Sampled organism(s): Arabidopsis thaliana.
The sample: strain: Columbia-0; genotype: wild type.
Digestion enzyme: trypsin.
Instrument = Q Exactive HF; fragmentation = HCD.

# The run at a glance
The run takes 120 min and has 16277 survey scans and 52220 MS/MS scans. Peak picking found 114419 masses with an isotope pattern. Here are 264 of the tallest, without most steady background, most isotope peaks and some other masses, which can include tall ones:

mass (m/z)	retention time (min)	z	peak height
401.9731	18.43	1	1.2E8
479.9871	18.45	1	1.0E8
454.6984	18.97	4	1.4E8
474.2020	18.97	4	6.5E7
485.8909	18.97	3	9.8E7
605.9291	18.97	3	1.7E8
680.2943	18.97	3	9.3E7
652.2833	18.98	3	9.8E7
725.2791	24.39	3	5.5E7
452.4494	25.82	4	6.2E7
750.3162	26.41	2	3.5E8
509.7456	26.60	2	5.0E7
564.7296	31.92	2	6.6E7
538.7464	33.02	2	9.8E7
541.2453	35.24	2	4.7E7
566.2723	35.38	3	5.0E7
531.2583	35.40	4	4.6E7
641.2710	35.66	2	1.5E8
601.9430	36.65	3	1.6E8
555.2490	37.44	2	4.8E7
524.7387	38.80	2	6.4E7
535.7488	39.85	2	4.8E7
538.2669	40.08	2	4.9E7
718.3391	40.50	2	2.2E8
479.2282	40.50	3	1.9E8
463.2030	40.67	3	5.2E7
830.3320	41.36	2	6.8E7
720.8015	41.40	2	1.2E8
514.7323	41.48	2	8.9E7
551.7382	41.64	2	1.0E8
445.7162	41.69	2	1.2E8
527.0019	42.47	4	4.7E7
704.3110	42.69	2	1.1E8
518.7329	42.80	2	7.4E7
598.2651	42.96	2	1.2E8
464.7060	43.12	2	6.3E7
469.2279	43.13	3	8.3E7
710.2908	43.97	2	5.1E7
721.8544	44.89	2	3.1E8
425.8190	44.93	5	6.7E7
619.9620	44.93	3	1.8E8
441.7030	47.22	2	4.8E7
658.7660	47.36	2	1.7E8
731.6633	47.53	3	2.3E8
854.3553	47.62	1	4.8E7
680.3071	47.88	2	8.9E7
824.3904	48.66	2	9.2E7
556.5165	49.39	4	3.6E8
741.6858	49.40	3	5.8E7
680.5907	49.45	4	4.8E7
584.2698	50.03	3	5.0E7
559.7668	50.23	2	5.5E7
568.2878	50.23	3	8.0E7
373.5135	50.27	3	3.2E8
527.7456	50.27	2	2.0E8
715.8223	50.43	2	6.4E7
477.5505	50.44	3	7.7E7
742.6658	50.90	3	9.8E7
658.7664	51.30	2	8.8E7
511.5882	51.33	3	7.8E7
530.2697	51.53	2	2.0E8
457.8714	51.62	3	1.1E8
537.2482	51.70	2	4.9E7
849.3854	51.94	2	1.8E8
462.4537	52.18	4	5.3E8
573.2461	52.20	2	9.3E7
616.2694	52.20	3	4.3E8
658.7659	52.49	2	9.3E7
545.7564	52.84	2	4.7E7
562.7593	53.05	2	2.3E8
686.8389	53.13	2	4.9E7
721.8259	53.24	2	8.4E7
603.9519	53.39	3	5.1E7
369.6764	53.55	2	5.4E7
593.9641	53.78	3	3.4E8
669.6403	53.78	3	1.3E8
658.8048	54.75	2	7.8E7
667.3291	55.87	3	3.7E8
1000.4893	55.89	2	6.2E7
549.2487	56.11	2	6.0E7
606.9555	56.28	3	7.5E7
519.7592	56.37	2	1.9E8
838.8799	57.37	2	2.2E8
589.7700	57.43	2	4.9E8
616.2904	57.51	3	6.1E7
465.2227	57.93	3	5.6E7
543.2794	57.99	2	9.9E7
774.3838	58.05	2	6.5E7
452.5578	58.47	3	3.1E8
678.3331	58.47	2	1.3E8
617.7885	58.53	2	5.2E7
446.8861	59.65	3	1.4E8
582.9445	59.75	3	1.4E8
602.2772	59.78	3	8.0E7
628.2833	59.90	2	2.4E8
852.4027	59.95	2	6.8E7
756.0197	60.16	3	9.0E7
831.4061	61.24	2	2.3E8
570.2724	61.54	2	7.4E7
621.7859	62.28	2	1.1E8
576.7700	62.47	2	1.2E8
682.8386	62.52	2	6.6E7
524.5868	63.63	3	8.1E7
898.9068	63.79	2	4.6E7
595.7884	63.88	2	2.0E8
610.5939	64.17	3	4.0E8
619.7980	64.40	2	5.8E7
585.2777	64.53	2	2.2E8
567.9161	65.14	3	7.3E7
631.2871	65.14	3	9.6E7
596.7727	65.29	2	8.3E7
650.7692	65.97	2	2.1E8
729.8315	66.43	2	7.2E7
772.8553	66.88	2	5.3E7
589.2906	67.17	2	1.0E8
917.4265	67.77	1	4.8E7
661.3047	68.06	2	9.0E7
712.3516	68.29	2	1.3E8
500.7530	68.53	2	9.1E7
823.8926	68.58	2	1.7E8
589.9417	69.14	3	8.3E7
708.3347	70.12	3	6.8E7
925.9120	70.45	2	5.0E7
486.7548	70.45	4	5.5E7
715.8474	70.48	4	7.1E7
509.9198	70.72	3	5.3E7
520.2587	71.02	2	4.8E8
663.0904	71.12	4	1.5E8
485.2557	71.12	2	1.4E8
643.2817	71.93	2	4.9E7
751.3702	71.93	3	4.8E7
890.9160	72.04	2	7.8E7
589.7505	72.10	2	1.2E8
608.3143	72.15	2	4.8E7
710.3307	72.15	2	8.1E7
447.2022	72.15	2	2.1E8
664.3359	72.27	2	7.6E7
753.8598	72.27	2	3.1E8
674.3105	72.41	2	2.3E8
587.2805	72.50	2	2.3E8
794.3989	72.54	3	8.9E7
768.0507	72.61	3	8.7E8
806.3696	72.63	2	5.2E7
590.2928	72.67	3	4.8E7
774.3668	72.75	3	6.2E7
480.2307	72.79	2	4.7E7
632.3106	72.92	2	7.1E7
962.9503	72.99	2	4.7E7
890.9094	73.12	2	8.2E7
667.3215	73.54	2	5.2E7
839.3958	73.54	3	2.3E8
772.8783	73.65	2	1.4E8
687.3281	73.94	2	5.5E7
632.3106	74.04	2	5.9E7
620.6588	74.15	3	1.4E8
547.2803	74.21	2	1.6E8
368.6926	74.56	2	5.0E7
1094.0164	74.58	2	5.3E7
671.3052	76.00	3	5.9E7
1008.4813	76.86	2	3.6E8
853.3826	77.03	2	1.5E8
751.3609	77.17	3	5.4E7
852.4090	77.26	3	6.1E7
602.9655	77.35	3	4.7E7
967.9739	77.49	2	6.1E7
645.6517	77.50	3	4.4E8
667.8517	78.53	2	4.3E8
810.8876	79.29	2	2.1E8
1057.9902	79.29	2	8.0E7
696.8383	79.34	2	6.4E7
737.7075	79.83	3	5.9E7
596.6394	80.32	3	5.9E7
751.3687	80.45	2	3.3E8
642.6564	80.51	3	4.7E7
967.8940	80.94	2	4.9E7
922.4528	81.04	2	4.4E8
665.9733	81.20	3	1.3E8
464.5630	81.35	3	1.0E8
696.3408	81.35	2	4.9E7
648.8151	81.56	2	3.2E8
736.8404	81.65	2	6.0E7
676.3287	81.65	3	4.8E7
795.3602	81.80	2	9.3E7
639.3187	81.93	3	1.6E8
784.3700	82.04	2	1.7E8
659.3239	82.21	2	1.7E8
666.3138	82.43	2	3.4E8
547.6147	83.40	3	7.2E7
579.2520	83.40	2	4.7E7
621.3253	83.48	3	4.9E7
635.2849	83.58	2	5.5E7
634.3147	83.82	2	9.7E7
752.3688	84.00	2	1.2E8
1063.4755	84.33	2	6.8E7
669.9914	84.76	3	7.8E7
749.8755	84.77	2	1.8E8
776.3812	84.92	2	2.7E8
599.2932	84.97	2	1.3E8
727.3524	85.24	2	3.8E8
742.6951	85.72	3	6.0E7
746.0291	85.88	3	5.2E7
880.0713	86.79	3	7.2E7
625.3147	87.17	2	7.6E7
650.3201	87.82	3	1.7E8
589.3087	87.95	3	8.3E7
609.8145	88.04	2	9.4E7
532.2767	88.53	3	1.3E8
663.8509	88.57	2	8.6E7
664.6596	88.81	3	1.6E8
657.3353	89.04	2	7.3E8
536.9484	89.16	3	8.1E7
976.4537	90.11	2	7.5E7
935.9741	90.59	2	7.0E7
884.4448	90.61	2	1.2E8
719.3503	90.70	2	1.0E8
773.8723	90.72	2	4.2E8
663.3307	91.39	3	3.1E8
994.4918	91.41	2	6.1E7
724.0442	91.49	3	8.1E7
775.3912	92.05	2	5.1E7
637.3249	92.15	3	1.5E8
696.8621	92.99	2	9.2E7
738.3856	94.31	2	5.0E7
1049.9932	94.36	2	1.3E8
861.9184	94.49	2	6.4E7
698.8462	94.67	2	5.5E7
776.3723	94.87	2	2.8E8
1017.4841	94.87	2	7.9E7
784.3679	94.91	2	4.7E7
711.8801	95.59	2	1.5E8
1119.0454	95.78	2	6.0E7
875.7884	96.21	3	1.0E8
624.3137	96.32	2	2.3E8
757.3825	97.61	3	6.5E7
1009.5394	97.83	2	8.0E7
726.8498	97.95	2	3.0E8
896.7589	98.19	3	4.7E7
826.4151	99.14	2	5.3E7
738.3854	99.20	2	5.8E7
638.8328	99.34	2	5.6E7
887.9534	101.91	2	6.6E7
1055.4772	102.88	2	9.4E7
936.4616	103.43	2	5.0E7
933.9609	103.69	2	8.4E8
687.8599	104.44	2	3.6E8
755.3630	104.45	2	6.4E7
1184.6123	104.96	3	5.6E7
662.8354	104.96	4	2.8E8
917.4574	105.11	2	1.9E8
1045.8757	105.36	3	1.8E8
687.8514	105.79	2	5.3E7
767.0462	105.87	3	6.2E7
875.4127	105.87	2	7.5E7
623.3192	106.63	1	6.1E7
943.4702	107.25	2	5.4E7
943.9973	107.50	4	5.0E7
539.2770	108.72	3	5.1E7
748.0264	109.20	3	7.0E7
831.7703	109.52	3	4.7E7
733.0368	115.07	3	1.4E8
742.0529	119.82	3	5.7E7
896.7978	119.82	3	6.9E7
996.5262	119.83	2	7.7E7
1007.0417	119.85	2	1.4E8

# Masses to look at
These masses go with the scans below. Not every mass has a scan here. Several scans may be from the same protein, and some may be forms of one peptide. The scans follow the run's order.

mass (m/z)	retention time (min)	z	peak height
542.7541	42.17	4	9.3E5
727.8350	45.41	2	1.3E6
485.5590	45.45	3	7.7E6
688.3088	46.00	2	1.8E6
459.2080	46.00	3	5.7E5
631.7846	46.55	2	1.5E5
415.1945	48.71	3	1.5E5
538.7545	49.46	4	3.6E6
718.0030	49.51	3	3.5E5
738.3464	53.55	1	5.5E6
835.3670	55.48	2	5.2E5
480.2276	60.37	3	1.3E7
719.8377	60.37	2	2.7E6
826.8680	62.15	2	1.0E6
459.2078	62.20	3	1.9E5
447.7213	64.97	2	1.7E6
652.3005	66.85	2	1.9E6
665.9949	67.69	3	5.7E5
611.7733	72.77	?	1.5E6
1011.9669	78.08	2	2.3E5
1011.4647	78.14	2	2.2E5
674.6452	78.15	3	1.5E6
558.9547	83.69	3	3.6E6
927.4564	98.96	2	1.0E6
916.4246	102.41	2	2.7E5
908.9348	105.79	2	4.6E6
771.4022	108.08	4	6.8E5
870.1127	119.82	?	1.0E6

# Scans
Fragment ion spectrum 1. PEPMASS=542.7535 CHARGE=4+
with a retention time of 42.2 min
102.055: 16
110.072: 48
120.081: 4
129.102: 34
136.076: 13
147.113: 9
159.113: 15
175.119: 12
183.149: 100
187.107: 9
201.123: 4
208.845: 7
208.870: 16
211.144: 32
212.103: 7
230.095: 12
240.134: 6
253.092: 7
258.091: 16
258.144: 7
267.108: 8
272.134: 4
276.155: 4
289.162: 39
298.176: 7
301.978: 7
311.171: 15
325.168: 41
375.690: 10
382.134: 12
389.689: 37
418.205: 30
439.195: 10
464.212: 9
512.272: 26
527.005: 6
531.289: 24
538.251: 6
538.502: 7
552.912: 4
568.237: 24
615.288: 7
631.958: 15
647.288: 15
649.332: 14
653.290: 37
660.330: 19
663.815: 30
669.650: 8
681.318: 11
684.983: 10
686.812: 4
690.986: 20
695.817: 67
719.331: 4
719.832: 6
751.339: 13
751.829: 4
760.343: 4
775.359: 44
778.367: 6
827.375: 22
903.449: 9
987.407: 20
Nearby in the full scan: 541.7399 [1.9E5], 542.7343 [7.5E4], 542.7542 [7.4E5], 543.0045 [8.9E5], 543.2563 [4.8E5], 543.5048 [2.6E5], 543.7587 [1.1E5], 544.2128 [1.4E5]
Fragment ions: y1 (175.119), y2 (289.162), y3 (418.205), y4 (531.289), y5 (660.330), y6 (775.359), y7 (903.449), y10++ (647.288), y11++ (695.817), y11+++ (464.212), y12++ (760.343), y13+++ (552.912), y16+++ (653.290), y17+++ (690.986), b2 (211.144), b3 (298.176), b5 (512.272), b6 (649.332), b6++ (325.168), b7 (778.367), b7++ (389.689), y2-NH3 (272.134), y10-CH4SO++ (615.288), y11-CH4SO++ (663.815), y11-H2O++ (686.812), y12-H2O++ (751.339), y12-NH3++ (751.829), a2 (183.149), prec-H2O++++ (538.251), prec-NH3++++ (538.502), SV-CO internal (159.113), SV internal (187.107), LS internal (201.123), PN internal (212.103), EK-H2O internal (240.134), DH internal (253.092), EK internal (258.144), HE internal (267.108), DHE internal (382.134), SVDH internal (439.195), immonium E (102.055), immonium H (110.072)
Peptide matches:
* PLSVDHEPNM[Oxidation]EKDEIENR	99%

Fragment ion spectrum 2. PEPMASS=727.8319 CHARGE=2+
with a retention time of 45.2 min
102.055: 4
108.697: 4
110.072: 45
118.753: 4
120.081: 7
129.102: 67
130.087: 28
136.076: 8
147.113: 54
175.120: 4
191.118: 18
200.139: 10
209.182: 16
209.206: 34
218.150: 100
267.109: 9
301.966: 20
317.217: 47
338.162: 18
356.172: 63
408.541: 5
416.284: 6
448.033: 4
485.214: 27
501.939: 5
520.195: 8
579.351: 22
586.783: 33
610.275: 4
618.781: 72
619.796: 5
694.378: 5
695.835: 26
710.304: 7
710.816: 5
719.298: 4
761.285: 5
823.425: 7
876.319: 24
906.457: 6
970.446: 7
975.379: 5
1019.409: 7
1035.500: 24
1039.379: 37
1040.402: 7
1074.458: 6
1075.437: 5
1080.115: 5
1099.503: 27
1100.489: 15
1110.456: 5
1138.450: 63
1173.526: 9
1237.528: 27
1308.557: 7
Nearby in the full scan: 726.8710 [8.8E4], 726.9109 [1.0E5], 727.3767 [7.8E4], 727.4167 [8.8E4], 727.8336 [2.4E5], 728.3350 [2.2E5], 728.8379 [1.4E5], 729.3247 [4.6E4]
Fragment ions: y1 (147.113), y2 (218.150), y3 (317.217), y4 (416.284), y5 (579.351), y6 (694.378), y7 (823.425), y8 (970.446), y9 (1099.503), y10++ (618.781), b3 (356.172), b4 (485.214), b6 (761.285), b7 (876.319), b8 (1039.379), b8++ (520.195), b9 (1138.450), b10 (1237.528), b11 (1308.557), y1-H2O (129.102), y1-NH3 (130.087), y2-H2O (200.139), y8-CH4SO (906.457), y9-CH4SO (1035.500), y10-CH4SO++ (586.783), y10-NH3++ (610.275), b3-H2O (338.162), b8-CH4SO (975.379), b9-CH4SO (1074.458), b10-CH4SO (1173.526), a2 (191.118), a9 (1110.456), prec-CH4SO++ (695.835), HE internal (267.109), immonium E (102.055), immonium H (110.072), immonium F (120.081), immonium Y (136.076)
Peptide matches:
* AFHEM[Oxidation]EDYVVAK	99%

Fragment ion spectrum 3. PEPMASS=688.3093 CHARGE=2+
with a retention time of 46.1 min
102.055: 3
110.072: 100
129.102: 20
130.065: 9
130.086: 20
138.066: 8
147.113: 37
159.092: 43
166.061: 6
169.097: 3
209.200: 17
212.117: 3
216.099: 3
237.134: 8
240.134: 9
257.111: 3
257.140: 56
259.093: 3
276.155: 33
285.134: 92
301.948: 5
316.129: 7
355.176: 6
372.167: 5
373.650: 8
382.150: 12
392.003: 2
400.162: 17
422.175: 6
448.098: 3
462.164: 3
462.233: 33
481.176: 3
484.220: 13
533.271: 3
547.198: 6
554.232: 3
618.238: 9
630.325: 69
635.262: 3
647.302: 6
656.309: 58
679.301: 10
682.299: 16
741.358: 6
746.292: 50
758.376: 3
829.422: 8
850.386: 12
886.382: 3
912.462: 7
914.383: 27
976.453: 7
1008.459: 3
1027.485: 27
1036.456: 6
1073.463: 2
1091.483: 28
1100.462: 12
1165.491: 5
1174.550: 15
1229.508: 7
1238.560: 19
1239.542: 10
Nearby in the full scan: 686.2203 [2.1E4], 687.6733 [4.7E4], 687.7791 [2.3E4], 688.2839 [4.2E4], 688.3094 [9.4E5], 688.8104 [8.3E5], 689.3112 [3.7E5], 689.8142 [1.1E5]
Fragment ions: y1 (147.113), y2 (276.155), y3 (462.233), y4 (533.271), y5 (630.325), y6 (758.376), y7 (829.422), y8 (976.453), y9 (1091.483), y10 (1238.560), b2 (285.134), b3 (400.162), b4 (547.198), b5 (618.238), b6 (746.292), b6++ (373.650), b7++ (422.175), b8 (914.383), b9 (1100.462), b10 (1229.508), y1-H2O (129.102), y1-NH3 (130.086), y6-NH3 (741.358), y8-CH4SO (912.462), y9-CH4SO (1027.485), y9-H2O (1073.463), y10-CH4SO (1174.550), b3-H2O (382.150), b5-CH4SO (554.232), b6-CH4SO (682.299), b8-CH4SO (850.386), b9-CH4SO (1036.456), a2 (257.140), a3 (372.167), a8 (886.382), prec-CH4SO++ (656.309), prec-H2O++ (679.301), PA internal (169.097), WE internal (316.129), PAW internal (355.176), DM[Oxidation]AQ internal (462.164), FDM[Oxidation]A internal (481.176), PAWE internal (484.220), immonium E (102.055), immonium H (110.072), immonium W (159.092)
Peptide matches:
* HFDM[Oxidation]AQPAWEK	99%

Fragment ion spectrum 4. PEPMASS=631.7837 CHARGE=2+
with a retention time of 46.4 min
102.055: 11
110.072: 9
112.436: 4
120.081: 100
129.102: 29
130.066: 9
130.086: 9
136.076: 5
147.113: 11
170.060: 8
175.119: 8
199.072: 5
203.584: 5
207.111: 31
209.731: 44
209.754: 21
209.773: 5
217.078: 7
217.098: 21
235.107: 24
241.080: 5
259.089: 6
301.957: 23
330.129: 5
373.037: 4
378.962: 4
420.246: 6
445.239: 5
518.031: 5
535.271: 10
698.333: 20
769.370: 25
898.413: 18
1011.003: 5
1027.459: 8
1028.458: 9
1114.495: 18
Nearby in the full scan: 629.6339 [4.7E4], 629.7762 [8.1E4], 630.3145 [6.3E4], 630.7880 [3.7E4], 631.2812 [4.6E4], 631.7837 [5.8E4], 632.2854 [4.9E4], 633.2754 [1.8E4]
Fragment ions: y1 (147.113), y4 (420.246), y5 (535.271), y6 (698.333), y7 (769.370), y8 (898.413), y9 (1027.459), y10 (1114.495), b2 (235.107), y1-H2O (129.102), y1-NH3 (130.086), b2-H2O (217.098), a2 (207.111), EEA internal (330.129), immonium E (102.055), immonium F (120.081), immonium Y (136.076), y9 M+1 (1028.458)
Peptide matches:
* FSEEAYDSSVK via the M+1 peak	99%

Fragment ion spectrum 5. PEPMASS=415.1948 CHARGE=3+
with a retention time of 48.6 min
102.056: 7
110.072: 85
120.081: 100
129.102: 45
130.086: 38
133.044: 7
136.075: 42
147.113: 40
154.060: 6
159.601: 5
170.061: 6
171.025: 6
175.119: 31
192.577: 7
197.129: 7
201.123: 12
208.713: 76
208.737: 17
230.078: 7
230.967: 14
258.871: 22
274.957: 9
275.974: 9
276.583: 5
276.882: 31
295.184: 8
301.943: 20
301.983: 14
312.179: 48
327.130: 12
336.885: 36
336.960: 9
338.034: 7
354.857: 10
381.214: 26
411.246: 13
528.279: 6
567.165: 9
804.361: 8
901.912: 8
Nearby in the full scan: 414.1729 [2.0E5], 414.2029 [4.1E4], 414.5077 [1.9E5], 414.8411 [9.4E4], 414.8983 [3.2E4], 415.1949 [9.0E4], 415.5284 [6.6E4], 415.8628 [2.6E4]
Fragment ions: -
Peptide matches: unassigned

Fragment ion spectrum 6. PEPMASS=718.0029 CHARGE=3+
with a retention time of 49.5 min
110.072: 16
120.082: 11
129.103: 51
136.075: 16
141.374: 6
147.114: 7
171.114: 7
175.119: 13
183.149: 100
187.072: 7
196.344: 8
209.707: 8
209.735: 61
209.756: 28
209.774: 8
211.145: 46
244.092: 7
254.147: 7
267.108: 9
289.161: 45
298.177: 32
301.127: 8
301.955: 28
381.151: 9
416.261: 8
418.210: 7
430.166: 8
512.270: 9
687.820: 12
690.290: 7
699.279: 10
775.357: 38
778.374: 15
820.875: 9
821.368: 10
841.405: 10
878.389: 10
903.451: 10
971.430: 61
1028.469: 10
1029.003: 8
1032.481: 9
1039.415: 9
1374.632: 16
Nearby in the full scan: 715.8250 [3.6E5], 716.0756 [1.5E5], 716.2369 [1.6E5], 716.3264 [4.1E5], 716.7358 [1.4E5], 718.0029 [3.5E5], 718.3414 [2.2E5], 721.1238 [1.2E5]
Against scan 1, the neutral mass is about 16.00 Da lighter. Recurring here: that scan's b3, b5, b7, y1, y2, y3, y6 and y7. Moved by the same mass, divided by the ion's charge: scan 1's y11++ to 687.820.
Fragment ions: y1 (175.119), y2 (289.161), y3 (418.210), y6 (775.357), y7 (903.451), y8 (1032.481), y11 (1374.632), y11++ (687.820), y13++ (820.875), y14++ (878.389), y16++ (971.430), b2 (211.145), b3 (298.177), b5 (512.270), b7 (778.374), a2 (183.149), EN internal (244.092), HE internal (267.108), immonium H (110.072)
Peptide matches:
* PLSVDHEPNMEKDEIENR	99%

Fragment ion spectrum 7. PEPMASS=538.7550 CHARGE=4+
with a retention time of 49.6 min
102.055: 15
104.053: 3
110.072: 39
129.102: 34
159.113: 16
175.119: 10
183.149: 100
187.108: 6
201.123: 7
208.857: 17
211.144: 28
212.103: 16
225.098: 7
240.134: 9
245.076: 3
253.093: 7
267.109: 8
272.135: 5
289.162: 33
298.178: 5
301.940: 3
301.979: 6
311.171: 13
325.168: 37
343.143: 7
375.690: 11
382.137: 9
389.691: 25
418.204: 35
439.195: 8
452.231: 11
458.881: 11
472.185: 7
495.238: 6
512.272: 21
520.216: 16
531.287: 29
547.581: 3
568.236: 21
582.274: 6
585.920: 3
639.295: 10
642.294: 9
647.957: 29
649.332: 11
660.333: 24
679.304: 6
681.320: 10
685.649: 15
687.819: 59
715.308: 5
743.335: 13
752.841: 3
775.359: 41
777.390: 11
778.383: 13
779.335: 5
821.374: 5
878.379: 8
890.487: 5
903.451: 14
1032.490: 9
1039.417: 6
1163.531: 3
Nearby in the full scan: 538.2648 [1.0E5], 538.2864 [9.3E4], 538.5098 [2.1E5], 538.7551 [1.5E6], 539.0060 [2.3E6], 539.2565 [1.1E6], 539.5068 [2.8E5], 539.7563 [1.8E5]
The same neutral mass as scan 6, in a different charge state and at about the same time. The peaks in common include scan 6's y1, y2, y3, y6, y7, y8, y11++ and y14++.
Fragment ions: y1 (175.119), y2 (289.162), y3 (418.204), y4 (531.287), y5 (660.333), y6 (775.359), y7 (903.451), y7++ (452.231), y8 (1032.490), y9 (1163.531), y9++ (582.274), y10++ (639.295), y11++ (687.819), y11+++ (458.881), y13+++ (547.581), y14++ (878.379), y14+++ (585.920), y16+++ (647.957), y17+++ (685.649), b2 (211.144), b3 (298.178), b5 (512.272), b6 (649.332), b6++ (325.168), b7 (778.383), b7++ (389.691), b9++ (495.238), y2-NH3 (272.135), y11-NH3++ (679.304), y12-H2O++ (743.335), a2 (183.149), SV-CO internal (159.113), SV internal (187.108), LS internal (201.123), PN internal (212.103), DH-CO internal (225.098), DE internal (245.076), DH internal (253.093), HE internal (267.109), PNM internal (343.143), DHE internal (382.137), SVDH internal (439.195), EPNM internal (472.185), PNMEKD internal (715.308), immonium E (102.055), immonium M (104.053), immonium H (110.072)
Peptide matches:
* PLSVDHEPNMEKDEIENR	99%

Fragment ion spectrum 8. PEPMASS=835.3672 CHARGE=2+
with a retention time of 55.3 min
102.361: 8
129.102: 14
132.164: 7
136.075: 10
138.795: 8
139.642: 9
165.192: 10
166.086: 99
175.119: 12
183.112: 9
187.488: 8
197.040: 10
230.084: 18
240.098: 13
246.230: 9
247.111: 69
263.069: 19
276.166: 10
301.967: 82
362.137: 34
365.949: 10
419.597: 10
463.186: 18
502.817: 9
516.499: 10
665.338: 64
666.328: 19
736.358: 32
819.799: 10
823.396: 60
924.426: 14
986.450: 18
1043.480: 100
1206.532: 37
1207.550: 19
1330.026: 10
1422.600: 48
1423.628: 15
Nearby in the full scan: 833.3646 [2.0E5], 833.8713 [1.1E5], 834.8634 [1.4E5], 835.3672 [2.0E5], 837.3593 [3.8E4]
Fragment ions: y1 (175.119), y2 (276.166), y5 (665.338), y6 (736.358), y7 (823.396), y8 (986.450), y9 (1043.480), y10 (1206.532), y12 (1422.600), b2 (247.111), b3 (362.137), b4 (463.186), b2-CH4SO (183.112), M[Oxidation]D internal (263.069), immonium Y (136.075)
Peptide matches:
* VM[Oxidation]DTYGYSAPEYTR via the M+1 peak	99%

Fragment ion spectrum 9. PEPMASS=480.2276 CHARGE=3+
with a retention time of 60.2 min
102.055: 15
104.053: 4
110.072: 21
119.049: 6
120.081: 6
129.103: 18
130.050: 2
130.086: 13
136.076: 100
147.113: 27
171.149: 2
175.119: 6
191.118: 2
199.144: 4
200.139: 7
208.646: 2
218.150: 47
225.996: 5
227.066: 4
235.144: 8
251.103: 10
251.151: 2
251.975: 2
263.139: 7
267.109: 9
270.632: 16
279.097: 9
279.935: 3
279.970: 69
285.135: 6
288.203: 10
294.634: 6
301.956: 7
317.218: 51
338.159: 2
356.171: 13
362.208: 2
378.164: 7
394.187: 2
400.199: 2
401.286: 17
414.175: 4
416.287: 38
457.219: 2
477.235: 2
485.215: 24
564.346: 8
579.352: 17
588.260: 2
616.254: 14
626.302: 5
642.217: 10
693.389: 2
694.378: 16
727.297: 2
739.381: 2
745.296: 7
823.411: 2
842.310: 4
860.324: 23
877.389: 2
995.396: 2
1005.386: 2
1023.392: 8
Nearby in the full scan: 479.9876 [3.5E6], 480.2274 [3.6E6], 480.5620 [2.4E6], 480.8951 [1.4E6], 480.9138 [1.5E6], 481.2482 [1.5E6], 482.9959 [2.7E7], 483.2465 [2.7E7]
Against scan 2, the neutral mass is about 15.99 Da lighter. Recurring here: that scan's b3, b4, y1, y2, y3, y4, y5 and y6. Shifted by that mass: scan 2's b6 to 745.296, b7 to 860.324, b8 to 1023.392.
Fragment ions: y1 (147.113), y2 (218.150), y3 (317.218), y4 (416.287), y4++ (208.646), y5 (579.352), y6 (694.378), b3 (356.171), b4 (485.215), b5 (616.254), b6 (745.296), b7 (860.324), b8 (1023.392), y1-H2O (129.103), y1-NH3 (130.086), y2-H2O (200.139), b3-H2O (338.159), b7-H2O (842.310), b8-H2O (1005.386), a2 (191.118), a4 (457.219), a5 (588.260), a8 (995.396), VV-CO internal (171.149), VV internal (199.144), YV-CO internal (235.144), DY-CO internal (251.103), YV internal (263.139), HE internal (267.109), DY internal (279.097), FH internal (285.135), YVV internal (362.208), DYV internal (378.164), FHE internal (414.175), DYVV internal (477.235), immonium E (102.055), immonium M (104.053), immonium H (110.072), immonium F (120.081), immonium Y (136.076)
Peptide matches:
* AFHEMEDYVVAK	99%

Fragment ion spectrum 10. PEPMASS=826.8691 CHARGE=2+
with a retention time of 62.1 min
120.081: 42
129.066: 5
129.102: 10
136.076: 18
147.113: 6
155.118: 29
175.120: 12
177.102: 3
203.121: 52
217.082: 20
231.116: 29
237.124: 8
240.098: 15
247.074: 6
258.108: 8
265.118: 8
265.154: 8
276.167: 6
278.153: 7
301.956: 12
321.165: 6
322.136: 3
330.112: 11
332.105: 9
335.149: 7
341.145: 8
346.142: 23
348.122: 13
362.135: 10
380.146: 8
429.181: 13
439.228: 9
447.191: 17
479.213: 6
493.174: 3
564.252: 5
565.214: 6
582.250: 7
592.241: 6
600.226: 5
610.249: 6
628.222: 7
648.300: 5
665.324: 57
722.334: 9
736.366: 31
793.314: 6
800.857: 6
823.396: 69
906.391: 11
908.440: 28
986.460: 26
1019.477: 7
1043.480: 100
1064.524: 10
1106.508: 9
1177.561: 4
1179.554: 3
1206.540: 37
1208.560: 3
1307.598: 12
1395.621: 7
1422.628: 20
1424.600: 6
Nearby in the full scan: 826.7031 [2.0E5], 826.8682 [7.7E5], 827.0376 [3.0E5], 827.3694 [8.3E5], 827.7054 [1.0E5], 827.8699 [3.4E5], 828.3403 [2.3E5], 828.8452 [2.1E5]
Fragment ions: y1 (175.120), y2 (276.167), y3 (439.228), y5 (665.324), y6 (736.366), y7 (823.396), y8 (986.460), y9 (1043.480), y10 (1206.540), y11 (1307.598), y12 (1422.628), b2 (231.116), b3 (346.142), b4 (447.191), b5 (610.249), y5-NH3 (648.300), b4-H2O (429.181), b5-H2O (592.241), a2 (203.121), DT internal (217.082), TY-CO internal (237.124), MD internal (247.074), TY internal (265.118), MDT-H2O internal (330.112), MDT internal (348.122), DTY-H2O internal (362.135), DTY internal (380.146), immonium Y (136.076)
Peptide matches:
* VMDTYGYSAPEYTR	99%

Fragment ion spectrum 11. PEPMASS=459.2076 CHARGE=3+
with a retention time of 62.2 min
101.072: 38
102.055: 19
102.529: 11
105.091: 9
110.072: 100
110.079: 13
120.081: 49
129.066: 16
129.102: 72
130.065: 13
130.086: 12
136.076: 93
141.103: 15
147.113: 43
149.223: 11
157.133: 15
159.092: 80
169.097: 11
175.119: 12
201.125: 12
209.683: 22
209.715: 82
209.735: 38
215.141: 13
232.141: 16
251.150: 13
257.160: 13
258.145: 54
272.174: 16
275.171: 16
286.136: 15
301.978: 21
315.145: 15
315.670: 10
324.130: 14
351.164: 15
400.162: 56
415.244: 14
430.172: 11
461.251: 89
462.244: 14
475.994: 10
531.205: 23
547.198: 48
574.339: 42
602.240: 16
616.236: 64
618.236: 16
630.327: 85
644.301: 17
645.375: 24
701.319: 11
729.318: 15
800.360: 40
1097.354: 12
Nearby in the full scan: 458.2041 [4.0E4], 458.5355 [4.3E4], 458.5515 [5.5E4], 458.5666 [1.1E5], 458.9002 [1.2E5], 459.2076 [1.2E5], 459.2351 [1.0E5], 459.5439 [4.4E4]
The same neutral mass as scan 3, in a different charge state, but 16 min later. Recurring here: that scan's b3, b4, b5, y1 and y5.
Fragment ions: y1 (147.113), y5 (630.327), y5++ (315.670), b3 (400.162), b4 (547.198), b5 (618.236), y1-H2O (129.102), y1-NH3 (130.086), y2-H2O (258.145), immonium Q (101.072), immonium E (102.055), immonium H (110.072), immonium F (120.081), immonium W (159.092)
Peptide matches:
* HFDM[Oxidation]AQPAWEK	98%

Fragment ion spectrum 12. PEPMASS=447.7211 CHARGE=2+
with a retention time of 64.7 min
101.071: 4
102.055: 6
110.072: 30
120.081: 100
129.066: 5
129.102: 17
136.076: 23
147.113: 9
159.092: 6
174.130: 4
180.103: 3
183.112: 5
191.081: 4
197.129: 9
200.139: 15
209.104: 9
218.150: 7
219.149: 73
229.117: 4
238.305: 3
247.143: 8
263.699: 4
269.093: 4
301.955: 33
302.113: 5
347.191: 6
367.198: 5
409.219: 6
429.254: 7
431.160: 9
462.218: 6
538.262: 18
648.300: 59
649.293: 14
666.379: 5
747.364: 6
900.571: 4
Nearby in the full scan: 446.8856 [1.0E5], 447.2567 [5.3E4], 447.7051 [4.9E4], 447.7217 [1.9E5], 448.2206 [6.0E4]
Fragment ions: y1 (147.113), y2 (218.150), y3 (347.191), y4 (462.218), y5 (648.300), y6 (747.364), b2 (247.143), y1-H2O (129.102), y2-H2O (200.139), a2 (219.149), WD internal (302.113), immonium E (102.055), immonium F (120.081), immonium W (159.092)
Peptide matches:
* FVWDEAK	99%

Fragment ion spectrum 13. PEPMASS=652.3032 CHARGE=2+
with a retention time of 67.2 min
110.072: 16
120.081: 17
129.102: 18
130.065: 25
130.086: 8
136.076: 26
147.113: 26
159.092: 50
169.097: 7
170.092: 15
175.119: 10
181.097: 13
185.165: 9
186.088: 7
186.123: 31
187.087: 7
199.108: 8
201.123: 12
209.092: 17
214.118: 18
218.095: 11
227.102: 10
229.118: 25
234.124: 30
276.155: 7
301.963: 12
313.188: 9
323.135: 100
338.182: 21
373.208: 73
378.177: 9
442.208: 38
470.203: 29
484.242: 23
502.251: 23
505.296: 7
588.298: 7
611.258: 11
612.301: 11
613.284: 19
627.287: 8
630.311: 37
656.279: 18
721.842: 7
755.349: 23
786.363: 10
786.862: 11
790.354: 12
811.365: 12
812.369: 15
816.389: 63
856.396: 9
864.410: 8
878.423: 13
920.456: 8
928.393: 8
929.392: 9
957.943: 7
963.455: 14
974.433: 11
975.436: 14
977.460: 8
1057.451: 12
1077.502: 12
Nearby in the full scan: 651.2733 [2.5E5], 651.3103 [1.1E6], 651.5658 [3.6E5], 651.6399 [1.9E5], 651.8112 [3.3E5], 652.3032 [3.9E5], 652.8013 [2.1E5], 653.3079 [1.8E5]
Fragment ions: y1 (147.113), y2 (276.155), y3 (373.208), y4 (502.251), y5 (630.311), y6 (816.389), y7 (963.455), y8 (1077.502), b2 (227.102), y1-H2O (129.102), y1-NH3 (130.086), y4-H2O (484.242), y5-H2O (612.301), y5-NH3 (613.284), b2-H2O (209.092), b3-H2O (323.135), b4-H2O (470.203), b5-H2O (656.279), a2 (199.108), immonium F (120.081), immonium W (159.092)
Peptide matches:
* EPNFWQEPEK	99%

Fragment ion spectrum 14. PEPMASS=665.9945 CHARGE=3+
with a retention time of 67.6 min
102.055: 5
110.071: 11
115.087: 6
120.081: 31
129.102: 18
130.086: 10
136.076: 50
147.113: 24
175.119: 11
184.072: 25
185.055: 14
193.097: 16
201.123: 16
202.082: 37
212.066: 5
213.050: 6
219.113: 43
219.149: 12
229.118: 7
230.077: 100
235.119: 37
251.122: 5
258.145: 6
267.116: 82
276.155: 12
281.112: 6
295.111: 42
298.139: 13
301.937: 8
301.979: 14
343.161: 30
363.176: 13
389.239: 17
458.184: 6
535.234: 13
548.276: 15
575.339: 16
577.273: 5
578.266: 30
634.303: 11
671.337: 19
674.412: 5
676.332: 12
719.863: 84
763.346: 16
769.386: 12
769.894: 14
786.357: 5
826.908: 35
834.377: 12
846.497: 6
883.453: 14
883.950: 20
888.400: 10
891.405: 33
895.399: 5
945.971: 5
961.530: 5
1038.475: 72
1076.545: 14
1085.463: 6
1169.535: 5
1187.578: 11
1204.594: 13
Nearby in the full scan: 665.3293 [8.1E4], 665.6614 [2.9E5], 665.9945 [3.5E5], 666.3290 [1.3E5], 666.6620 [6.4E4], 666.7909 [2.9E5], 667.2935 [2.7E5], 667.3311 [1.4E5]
Fragment ions: y1 (147.113), y2 (276.155), y3 (389.239), y5 (575.339), y6 (674.412), y8 (846.497), y9 (961.530), y10 (1076.545), y11 (1204.594), y12++ (671.337), y13++ (719.863), y14++ (769.386), y15++ (826.908), y16++ (883.453), b2 (230.077), b3 (343.161), b4 (458.184), y1-H2O (129.102), y1-NH3 (130.086), y2-H2O (258.145), y11-NH3 (1187.578), b2-H2O (212.066), b2-NH3 (213.050), a2 (202.082), PHQ internal (363.176), immonium E (102.055), immonium H (110.071), y14++ M+1 (769.894), y16++ M+1 (883.950)
Peptide matches:
* NDIDVPHQN[Deamidated]DTAVSVLEK via the M+1 peak	90%

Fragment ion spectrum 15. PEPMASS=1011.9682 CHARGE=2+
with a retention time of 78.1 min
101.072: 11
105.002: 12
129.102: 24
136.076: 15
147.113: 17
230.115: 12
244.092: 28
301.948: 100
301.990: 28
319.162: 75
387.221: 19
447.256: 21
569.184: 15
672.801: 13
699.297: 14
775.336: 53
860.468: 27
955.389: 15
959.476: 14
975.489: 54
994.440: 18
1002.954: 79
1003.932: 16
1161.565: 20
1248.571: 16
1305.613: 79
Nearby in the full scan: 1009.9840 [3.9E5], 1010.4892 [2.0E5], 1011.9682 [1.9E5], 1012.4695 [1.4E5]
Fragment ions: y1 (147.113), y3 (319.162), y4 (447.256), y7 (860.468), y8 (975.489), y9 (1161.565), y11 (1305.613), b2 (244.092), y1-H2O (129.102), b7-H2O (699.297), a1 (101.072), prec-NH3++ (1002.954)
Peptide matches:
* QDSESGIGSWDWNLKGDK via the M+1 peak	90%

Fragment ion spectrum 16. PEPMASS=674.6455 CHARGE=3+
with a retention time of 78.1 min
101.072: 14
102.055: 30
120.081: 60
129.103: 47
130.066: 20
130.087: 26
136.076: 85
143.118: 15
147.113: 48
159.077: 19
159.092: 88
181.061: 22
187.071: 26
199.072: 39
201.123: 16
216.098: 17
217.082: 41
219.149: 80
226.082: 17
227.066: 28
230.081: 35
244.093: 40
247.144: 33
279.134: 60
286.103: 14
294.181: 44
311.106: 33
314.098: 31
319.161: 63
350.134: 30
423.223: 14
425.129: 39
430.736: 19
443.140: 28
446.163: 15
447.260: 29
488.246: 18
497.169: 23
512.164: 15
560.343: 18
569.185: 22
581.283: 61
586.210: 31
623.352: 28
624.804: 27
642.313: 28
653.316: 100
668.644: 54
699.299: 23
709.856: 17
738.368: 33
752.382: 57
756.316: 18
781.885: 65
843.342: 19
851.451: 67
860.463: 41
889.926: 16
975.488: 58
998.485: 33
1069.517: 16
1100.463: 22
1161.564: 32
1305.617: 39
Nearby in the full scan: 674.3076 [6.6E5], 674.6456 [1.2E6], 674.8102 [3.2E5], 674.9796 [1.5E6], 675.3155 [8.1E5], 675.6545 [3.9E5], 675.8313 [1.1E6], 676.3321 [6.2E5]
Fragment ions: y1 (147.113), y3 (319.161), y4 (447.260), y5 (560.343), y7 (860.463), y7++ (430.736), y8 (975.488), y8++ (488.246), y9 (1161.564), y9++ (581.283), y10++ (624.804), y11 (1305.617), y11++ (653.316), y12++ (709.856), y13++ (738.368), y14++ (781.885), y16++ (889.926), b2 (244.093), y1-H2O (129.103), y1-NH3 (130.087), b2-H2O (226.082), b2-NH3 (227.066), b3-NH3 (314.098), b4-NH3 (443.140), b6-H2O (586.210), b7-H2O (699.299), b8-H2O (756.316), b9-H2O (843.342), a1 (101.072), a2 (216.098), prec-H2O+++ (668.644), SE-H2O internal (199.072), SE internal (217.082), immonium E (102.055), immonium W (159.092)
Peptide matches:
* QDSESGIGSWDWNLKGDK	99%

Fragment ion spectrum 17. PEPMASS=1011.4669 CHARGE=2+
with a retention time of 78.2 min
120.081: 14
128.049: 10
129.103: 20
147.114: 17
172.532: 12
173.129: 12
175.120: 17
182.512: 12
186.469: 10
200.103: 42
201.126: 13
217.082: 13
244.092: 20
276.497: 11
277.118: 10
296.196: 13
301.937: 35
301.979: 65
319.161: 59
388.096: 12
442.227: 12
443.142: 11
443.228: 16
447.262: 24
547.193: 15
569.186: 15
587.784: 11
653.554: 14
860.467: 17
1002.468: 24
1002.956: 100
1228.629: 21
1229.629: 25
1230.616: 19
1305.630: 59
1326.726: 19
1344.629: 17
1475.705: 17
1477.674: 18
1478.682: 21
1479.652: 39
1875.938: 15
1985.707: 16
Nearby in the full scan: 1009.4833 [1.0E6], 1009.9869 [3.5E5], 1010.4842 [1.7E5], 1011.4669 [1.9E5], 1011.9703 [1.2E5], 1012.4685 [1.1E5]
Same neutral mass as scan 16, at another charge and at about the same time. Shared peaks include that scan's b2, y1, y3, y4, y7 and y11.
Fragment ions: y1 (147.114), y3 (319.161), y4 (447.262), y7 (860.467), y11 (1305.630), y13 (1475.705), b2 (244.092), b5 (547.193), y1-H2O (129.103), b4-NH3 (443.142), prec-H2O++ (1002.468), prec-NH3++ (1002.956)
Peptide matches:
* QDSESGIGSWDWNLKGDK	90%

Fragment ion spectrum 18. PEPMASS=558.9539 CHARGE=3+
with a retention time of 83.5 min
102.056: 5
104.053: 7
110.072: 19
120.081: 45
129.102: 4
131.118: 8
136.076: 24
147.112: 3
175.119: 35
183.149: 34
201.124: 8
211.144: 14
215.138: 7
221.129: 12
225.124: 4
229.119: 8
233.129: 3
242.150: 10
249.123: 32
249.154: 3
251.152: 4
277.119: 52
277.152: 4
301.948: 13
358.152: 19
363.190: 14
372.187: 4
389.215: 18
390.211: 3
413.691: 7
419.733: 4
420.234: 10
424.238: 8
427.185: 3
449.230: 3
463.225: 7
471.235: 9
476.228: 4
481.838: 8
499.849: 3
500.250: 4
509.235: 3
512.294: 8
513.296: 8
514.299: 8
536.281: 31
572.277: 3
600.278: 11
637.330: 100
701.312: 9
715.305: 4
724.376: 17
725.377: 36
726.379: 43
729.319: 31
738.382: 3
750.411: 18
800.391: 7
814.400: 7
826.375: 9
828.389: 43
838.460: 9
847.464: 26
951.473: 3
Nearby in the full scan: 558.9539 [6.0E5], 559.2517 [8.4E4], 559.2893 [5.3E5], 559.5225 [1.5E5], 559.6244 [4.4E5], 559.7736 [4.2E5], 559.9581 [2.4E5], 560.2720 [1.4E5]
Fragment ions: y1 (175.119), y3 (389.215), y4 (536.281), y5 (637.330), y6 (750.411), y7 (847.464), y7++ (424.238), b3 (358.152), b4 (471.235), b5 (600.278), b6 (729.319), b7 (828.389), b8++ (463.225), y3-NH3 (372.187), a7 (800.391), PI-CO internal (183.149), EV-CO internal (201.124), PI internal (211.144), IT internal (215.138), TF-CO internal (221.129), EV internal (229.119), TF internal (249.123), HI internal (251.152), HIEE internal (509.235), immonium E (102.056), immonium H (110.072), immonium F (120.081), immonium Y (136.076)
Peptide matches:
* GYHIEEVPITFVDR	99%

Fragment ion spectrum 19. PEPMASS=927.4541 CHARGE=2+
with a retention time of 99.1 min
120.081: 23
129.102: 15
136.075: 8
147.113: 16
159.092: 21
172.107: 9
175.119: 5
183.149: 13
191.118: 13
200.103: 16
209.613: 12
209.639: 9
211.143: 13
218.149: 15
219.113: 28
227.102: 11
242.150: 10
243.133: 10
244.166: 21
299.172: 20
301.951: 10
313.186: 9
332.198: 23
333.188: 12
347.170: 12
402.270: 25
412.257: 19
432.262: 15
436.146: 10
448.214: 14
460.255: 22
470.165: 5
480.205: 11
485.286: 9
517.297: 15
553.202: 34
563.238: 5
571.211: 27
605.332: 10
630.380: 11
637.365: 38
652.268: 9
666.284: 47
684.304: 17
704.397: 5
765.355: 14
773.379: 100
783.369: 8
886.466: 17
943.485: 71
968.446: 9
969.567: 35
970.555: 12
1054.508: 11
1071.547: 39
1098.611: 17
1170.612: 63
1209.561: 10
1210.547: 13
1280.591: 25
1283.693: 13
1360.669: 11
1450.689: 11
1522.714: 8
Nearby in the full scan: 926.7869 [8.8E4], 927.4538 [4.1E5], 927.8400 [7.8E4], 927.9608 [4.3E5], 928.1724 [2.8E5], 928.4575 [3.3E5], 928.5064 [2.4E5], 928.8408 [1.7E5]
Fragment ions: y1 (175.119), y3 (333.188), y4 (448.214), y5 (563.238), y7 (773.379), y8 (886.466), y9 (943.485), y10 (1071.547), y11 (1170.612), y12 (1283.693), b4 (470.165), b5 (571.211), b6 (684.304), b7 (783.369), b9 (968.446), y10-NH3 (1054.508), b5-H2O (553.202), b6-H2O (666.284), b7-H2O (765.355), LP-CO internal (183.149), LP internal (211.143), QGL internal (299.172), immonium W (159.092)
Peptide matches:
* N[Ammonia-loss]GEWTIVQGLPIDDASR	70%

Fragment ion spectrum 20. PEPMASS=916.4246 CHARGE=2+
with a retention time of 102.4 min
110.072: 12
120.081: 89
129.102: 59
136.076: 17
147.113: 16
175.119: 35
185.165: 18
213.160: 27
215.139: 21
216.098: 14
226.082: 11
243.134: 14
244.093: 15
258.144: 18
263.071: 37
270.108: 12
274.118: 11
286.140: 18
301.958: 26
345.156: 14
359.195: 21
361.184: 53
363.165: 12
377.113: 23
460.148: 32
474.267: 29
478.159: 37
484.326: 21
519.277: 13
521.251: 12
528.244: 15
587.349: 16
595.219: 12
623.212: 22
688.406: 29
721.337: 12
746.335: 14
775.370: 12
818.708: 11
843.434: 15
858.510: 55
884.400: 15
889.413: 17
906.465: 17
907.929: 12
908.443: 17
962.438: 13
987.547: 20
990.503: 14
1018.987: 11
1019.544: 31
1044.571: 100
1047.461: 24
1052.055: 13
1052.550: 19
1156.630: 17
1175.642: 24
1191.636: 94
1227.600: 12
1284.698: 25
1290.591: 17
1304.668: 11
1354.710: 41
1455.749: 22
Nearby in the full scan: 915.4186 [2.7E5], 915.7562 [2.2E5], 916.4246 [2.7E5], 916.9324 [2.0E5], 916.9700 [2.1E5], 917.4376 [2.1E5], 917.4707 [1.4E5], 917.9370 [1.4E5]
Fragment ions: y1 (175.119), y3 (361.184), y4 (474.267), y5 (587.349), y6 (688.406), y8 (858.510), y9 (987.547), y10 (1044.571), y11 (1191.636), y12 (1354.710), y13 (1455.749), b2 (263.071), b3 (377.113), b4 (478.159), b4-H2O (460.148), b5-H2O (623.212), LT internal (215.139), NT internal (216.098), GEG-H2O internal (226.082), GEG internal (244.093), immonium F (120.081), immonium Y (136.076)
Peptide matches:
* M[Oxidation]DNTYFGEGLTLLGER	90%
Probably mixed in: IVLEGVDKFNNLIGSVYYSDGDTVK (3+, m/z 915.81): y1 (147.113), b2 (213.160), y5 (519.277), y7 (721.337), y8 (884.400), y9 (1047.461), y12 (1290.591)

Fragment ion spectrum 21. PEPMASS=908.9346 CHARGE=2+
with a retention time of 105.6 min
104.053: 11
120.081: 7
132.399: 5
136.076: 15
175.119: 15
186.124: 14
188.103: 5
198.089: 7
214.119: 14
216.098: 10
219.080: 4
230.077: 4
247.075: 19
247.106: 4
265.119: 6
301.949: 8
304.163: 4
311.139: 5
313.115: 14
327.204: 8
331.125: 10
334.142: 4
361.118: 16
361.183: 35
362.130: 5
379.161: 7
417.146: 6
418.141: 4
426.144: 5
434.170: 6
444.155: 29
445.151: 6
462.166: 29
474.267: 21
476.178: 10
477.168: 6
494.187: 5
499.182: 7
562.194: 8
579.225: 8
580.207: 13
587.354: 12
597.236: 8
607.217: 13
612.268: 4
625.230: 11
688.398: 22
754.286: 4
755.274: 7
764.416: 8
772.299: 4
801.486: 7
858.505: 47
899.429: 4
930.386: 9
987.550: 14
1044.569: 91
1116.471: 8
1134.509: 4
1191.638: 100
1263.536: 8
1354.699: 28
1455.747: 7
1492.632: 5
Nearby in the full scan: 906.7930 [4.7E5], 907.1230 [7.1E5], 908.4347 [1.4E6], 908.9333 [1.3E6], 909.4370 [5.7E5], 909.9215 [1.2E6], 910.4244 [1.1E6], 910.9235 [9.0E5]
Fragment ions: y1 (175.119), y2 (304.163), y3 (361.183), y4 (474.267), y5 (587.354), y6 (688.398), y7 (801.486), y8 (858.505), y9 (987.550), y10 (1044.569), y11 (1191.638), y12 (1354.699), y13 (1455.747), b2 (247.075), b3 (361.118), b4 (462.166), b5 (625.230), b6 (772.299), b4-H2O (444.155), b5-H2O (607.217), b6-H2O (754.286), b6-NH3 (755.274), a2 (219.080), a4 (434.170), a5 (597.236), prec-H2O++ (899.429), NT-CO internal (188.103), NT-H2O internal (198.089), NT internal (216.098), DN internal (230.077), TY-H2O internal (247.106), TY internal (265.119), YF internal (311.139), DNT-H2O internal (313.115), DNT internal (331.125), FGE internal (334.142), NTY internal (379.161), DNTY internal (494.187), immonium M (104.053), immonium F (120.081), immonium Y (136.076)
Peptide matches:
* MDNTYFGEGLTLLGER via the M+1 peak	99%

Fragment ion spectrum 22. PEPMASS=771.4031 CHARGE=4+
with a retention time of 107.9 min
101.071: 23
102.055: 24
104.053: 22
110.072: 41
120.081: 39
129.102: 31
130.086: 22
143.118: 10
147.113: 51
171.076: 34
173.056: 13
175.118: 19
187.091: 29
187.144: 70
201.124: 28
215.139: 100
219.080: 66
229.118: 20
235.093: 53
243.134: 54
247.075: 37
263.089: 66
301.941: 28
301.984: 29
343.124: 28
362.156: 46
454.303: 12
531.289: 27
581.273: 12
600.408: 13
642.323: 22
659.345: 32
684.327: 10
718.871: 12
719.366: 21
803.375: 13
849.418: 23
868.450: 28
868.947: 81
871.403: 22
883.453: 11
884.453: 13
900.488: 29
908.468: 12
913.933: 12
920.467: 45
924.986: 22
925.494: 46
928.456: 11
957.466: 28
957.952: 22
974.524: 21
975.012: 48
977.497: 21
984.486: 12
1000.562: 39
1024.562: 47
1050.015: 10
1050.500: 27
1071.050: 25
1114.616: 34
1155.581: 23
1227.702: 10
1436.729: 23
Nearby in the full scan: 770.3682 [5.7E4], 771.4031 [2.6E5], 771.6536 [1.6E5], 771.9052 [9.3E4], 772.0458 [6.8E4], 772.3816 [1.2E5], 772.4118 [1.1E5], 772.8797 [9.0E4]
Fragment ions: y1 (147.113), y4 (531.289), y5 (659.345), y7 (900.488), y9 (1114.616), y10 (1227.702), b2 (247.075), b15++ (871.403), b15+++ (581.273), b17++ (984.486), b20++ (1155.581), y1-H2O (129.102), y1-NH3 (130.086), y5-NH3 (642.323), a2 (219.080), immonium Q (101.071), immonium E (102.055), immonium M (104.053), immonium H (110.072)
Peptide matches:
* DMLSHLHIGDQDLEHLITLQLQQQQK via the M+1 peak	90%

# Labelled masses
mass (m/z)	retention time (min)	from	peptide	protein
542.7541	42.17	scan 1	PLSVDHEPNM[Oxidation]EKDEIENR	At3g15260
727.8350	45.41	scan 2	AFHEM[Oxidation]EDYVVAK	At3g15260
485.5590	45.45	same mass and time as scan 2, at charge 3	AFHEM[Oxidation]EDYVVAK	At3g15260
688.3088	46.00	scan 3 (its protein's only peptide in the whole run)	HFDM[Oxidation]AQPAWEK	EXPA11 (rests on one peptide)
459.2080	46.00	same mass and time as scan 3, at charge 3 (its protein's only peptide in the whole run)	HFDM[Oxidation]AQPAWEK	EXPA11 (rests on one peptide)
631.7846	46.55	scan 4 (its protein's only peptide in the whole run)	FSEEAYDSSVK via the M+1 peak	DPB3-1 (rests on one peptide)
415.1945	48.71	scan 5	unlabelled	-
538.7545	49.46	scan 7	PLSVDHEPNMEKDEIENR	At3g15260
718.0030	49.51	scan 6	PLSVDHEPNMEKDEIENR	At3g15260
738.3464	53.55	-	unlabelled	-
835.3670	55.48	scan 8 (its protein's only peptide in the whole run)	VM[Oxidation]DTYGYSAPEYTR via the M+1 peak	LIP1 (rests on one peptide)
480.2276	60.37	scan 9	AFHEMEDYVVAK	At3g15260
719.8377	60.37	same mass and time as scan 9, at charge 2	AFHEMEDYVVAK	At3g15260
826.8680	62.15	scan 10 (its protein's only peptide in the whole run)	VMDTYGYSAPEYTR	LIP1 (rests on one peptide)
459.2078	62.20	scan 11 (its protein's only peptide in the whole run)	HFDM[Oxidation]AQPAWEK	EXPA11 (rests on one peptide)
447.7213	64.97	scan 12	FVWDEAK	VHA-C
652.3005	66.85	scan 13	EPNFWQEPEK	At3g15260
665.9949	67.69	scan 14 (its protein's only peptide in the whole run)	NDIDVPHQN[Deamidated]DTAVSVLEK via the M+1 peak	Non-lysosomal glucosylceramidase (B9DFQ0) (rests on one peptide)
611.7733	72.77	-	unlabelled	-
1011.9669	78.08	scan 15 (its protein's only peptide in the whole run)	QDSESGIGSWDWNLKGDK via the M+1 peak	Non-lysosomal glucosylceramidase (B9DFQ0) (rests on one peptide)
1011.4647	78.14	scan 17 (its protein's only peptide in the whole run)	QDSESGIGSWDWNLKGDK	Non-lysosomal glucosylceramidase (B9DFQ0) (rests on one peptide)
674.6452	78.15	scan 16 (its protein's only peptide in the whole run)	QDSESGIGSWDWNLKGDK	Non-lysosomal glucosylceramidase (B9DFQ0) (rests on one peptide)
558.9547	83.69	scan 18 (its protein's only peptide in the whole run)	GYHIEEVPITFVDR	DPMS1 (rests on one peptide)
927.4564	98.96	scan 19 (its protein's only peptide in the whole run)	N[Ammonia-loss]GEWTIVQGLPIDDASR (uncertain)	MDH2, if the peptide is right (rests on one peptide)
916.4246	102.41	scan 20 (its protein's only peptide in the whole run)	M[Oxidation]DNTYFGEGLTLLGER	Putative rRNA methyltransferase (A0A7G2F2G4) (rests on one peptide)
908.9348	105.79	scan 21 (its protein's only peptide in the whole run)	MDNTYFGEGLTLLGER via the M+1 peak	Putative rRNA methyltransferase (A0A7G2F2G4) (rests on one peptide)
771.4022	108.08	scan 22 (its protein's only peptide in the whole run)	DMLSHLHIGDQDLEHLITLQLQQQQK via the M+1 peak	GYF domain-containing protein (F4HSW8) (rests on one peptide)
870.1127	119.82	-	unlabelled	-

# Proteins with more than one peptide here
- Scans 1, 2, 6, 7, 9 and 13: 3 peptides of Probable protein phosphatase 2C 39 (At3g15260, Q9LDA7). These scans cover residues 51-62, 100-109 and 167-184 of its 289 residues.
- Scans 14, 15, 16 and 17: 2 peptides of Non-lysosomal glucosylceramidase (At5g49900, B9DFQ0). These scans cover residues 158-175 and 479-496 of its 957 residues.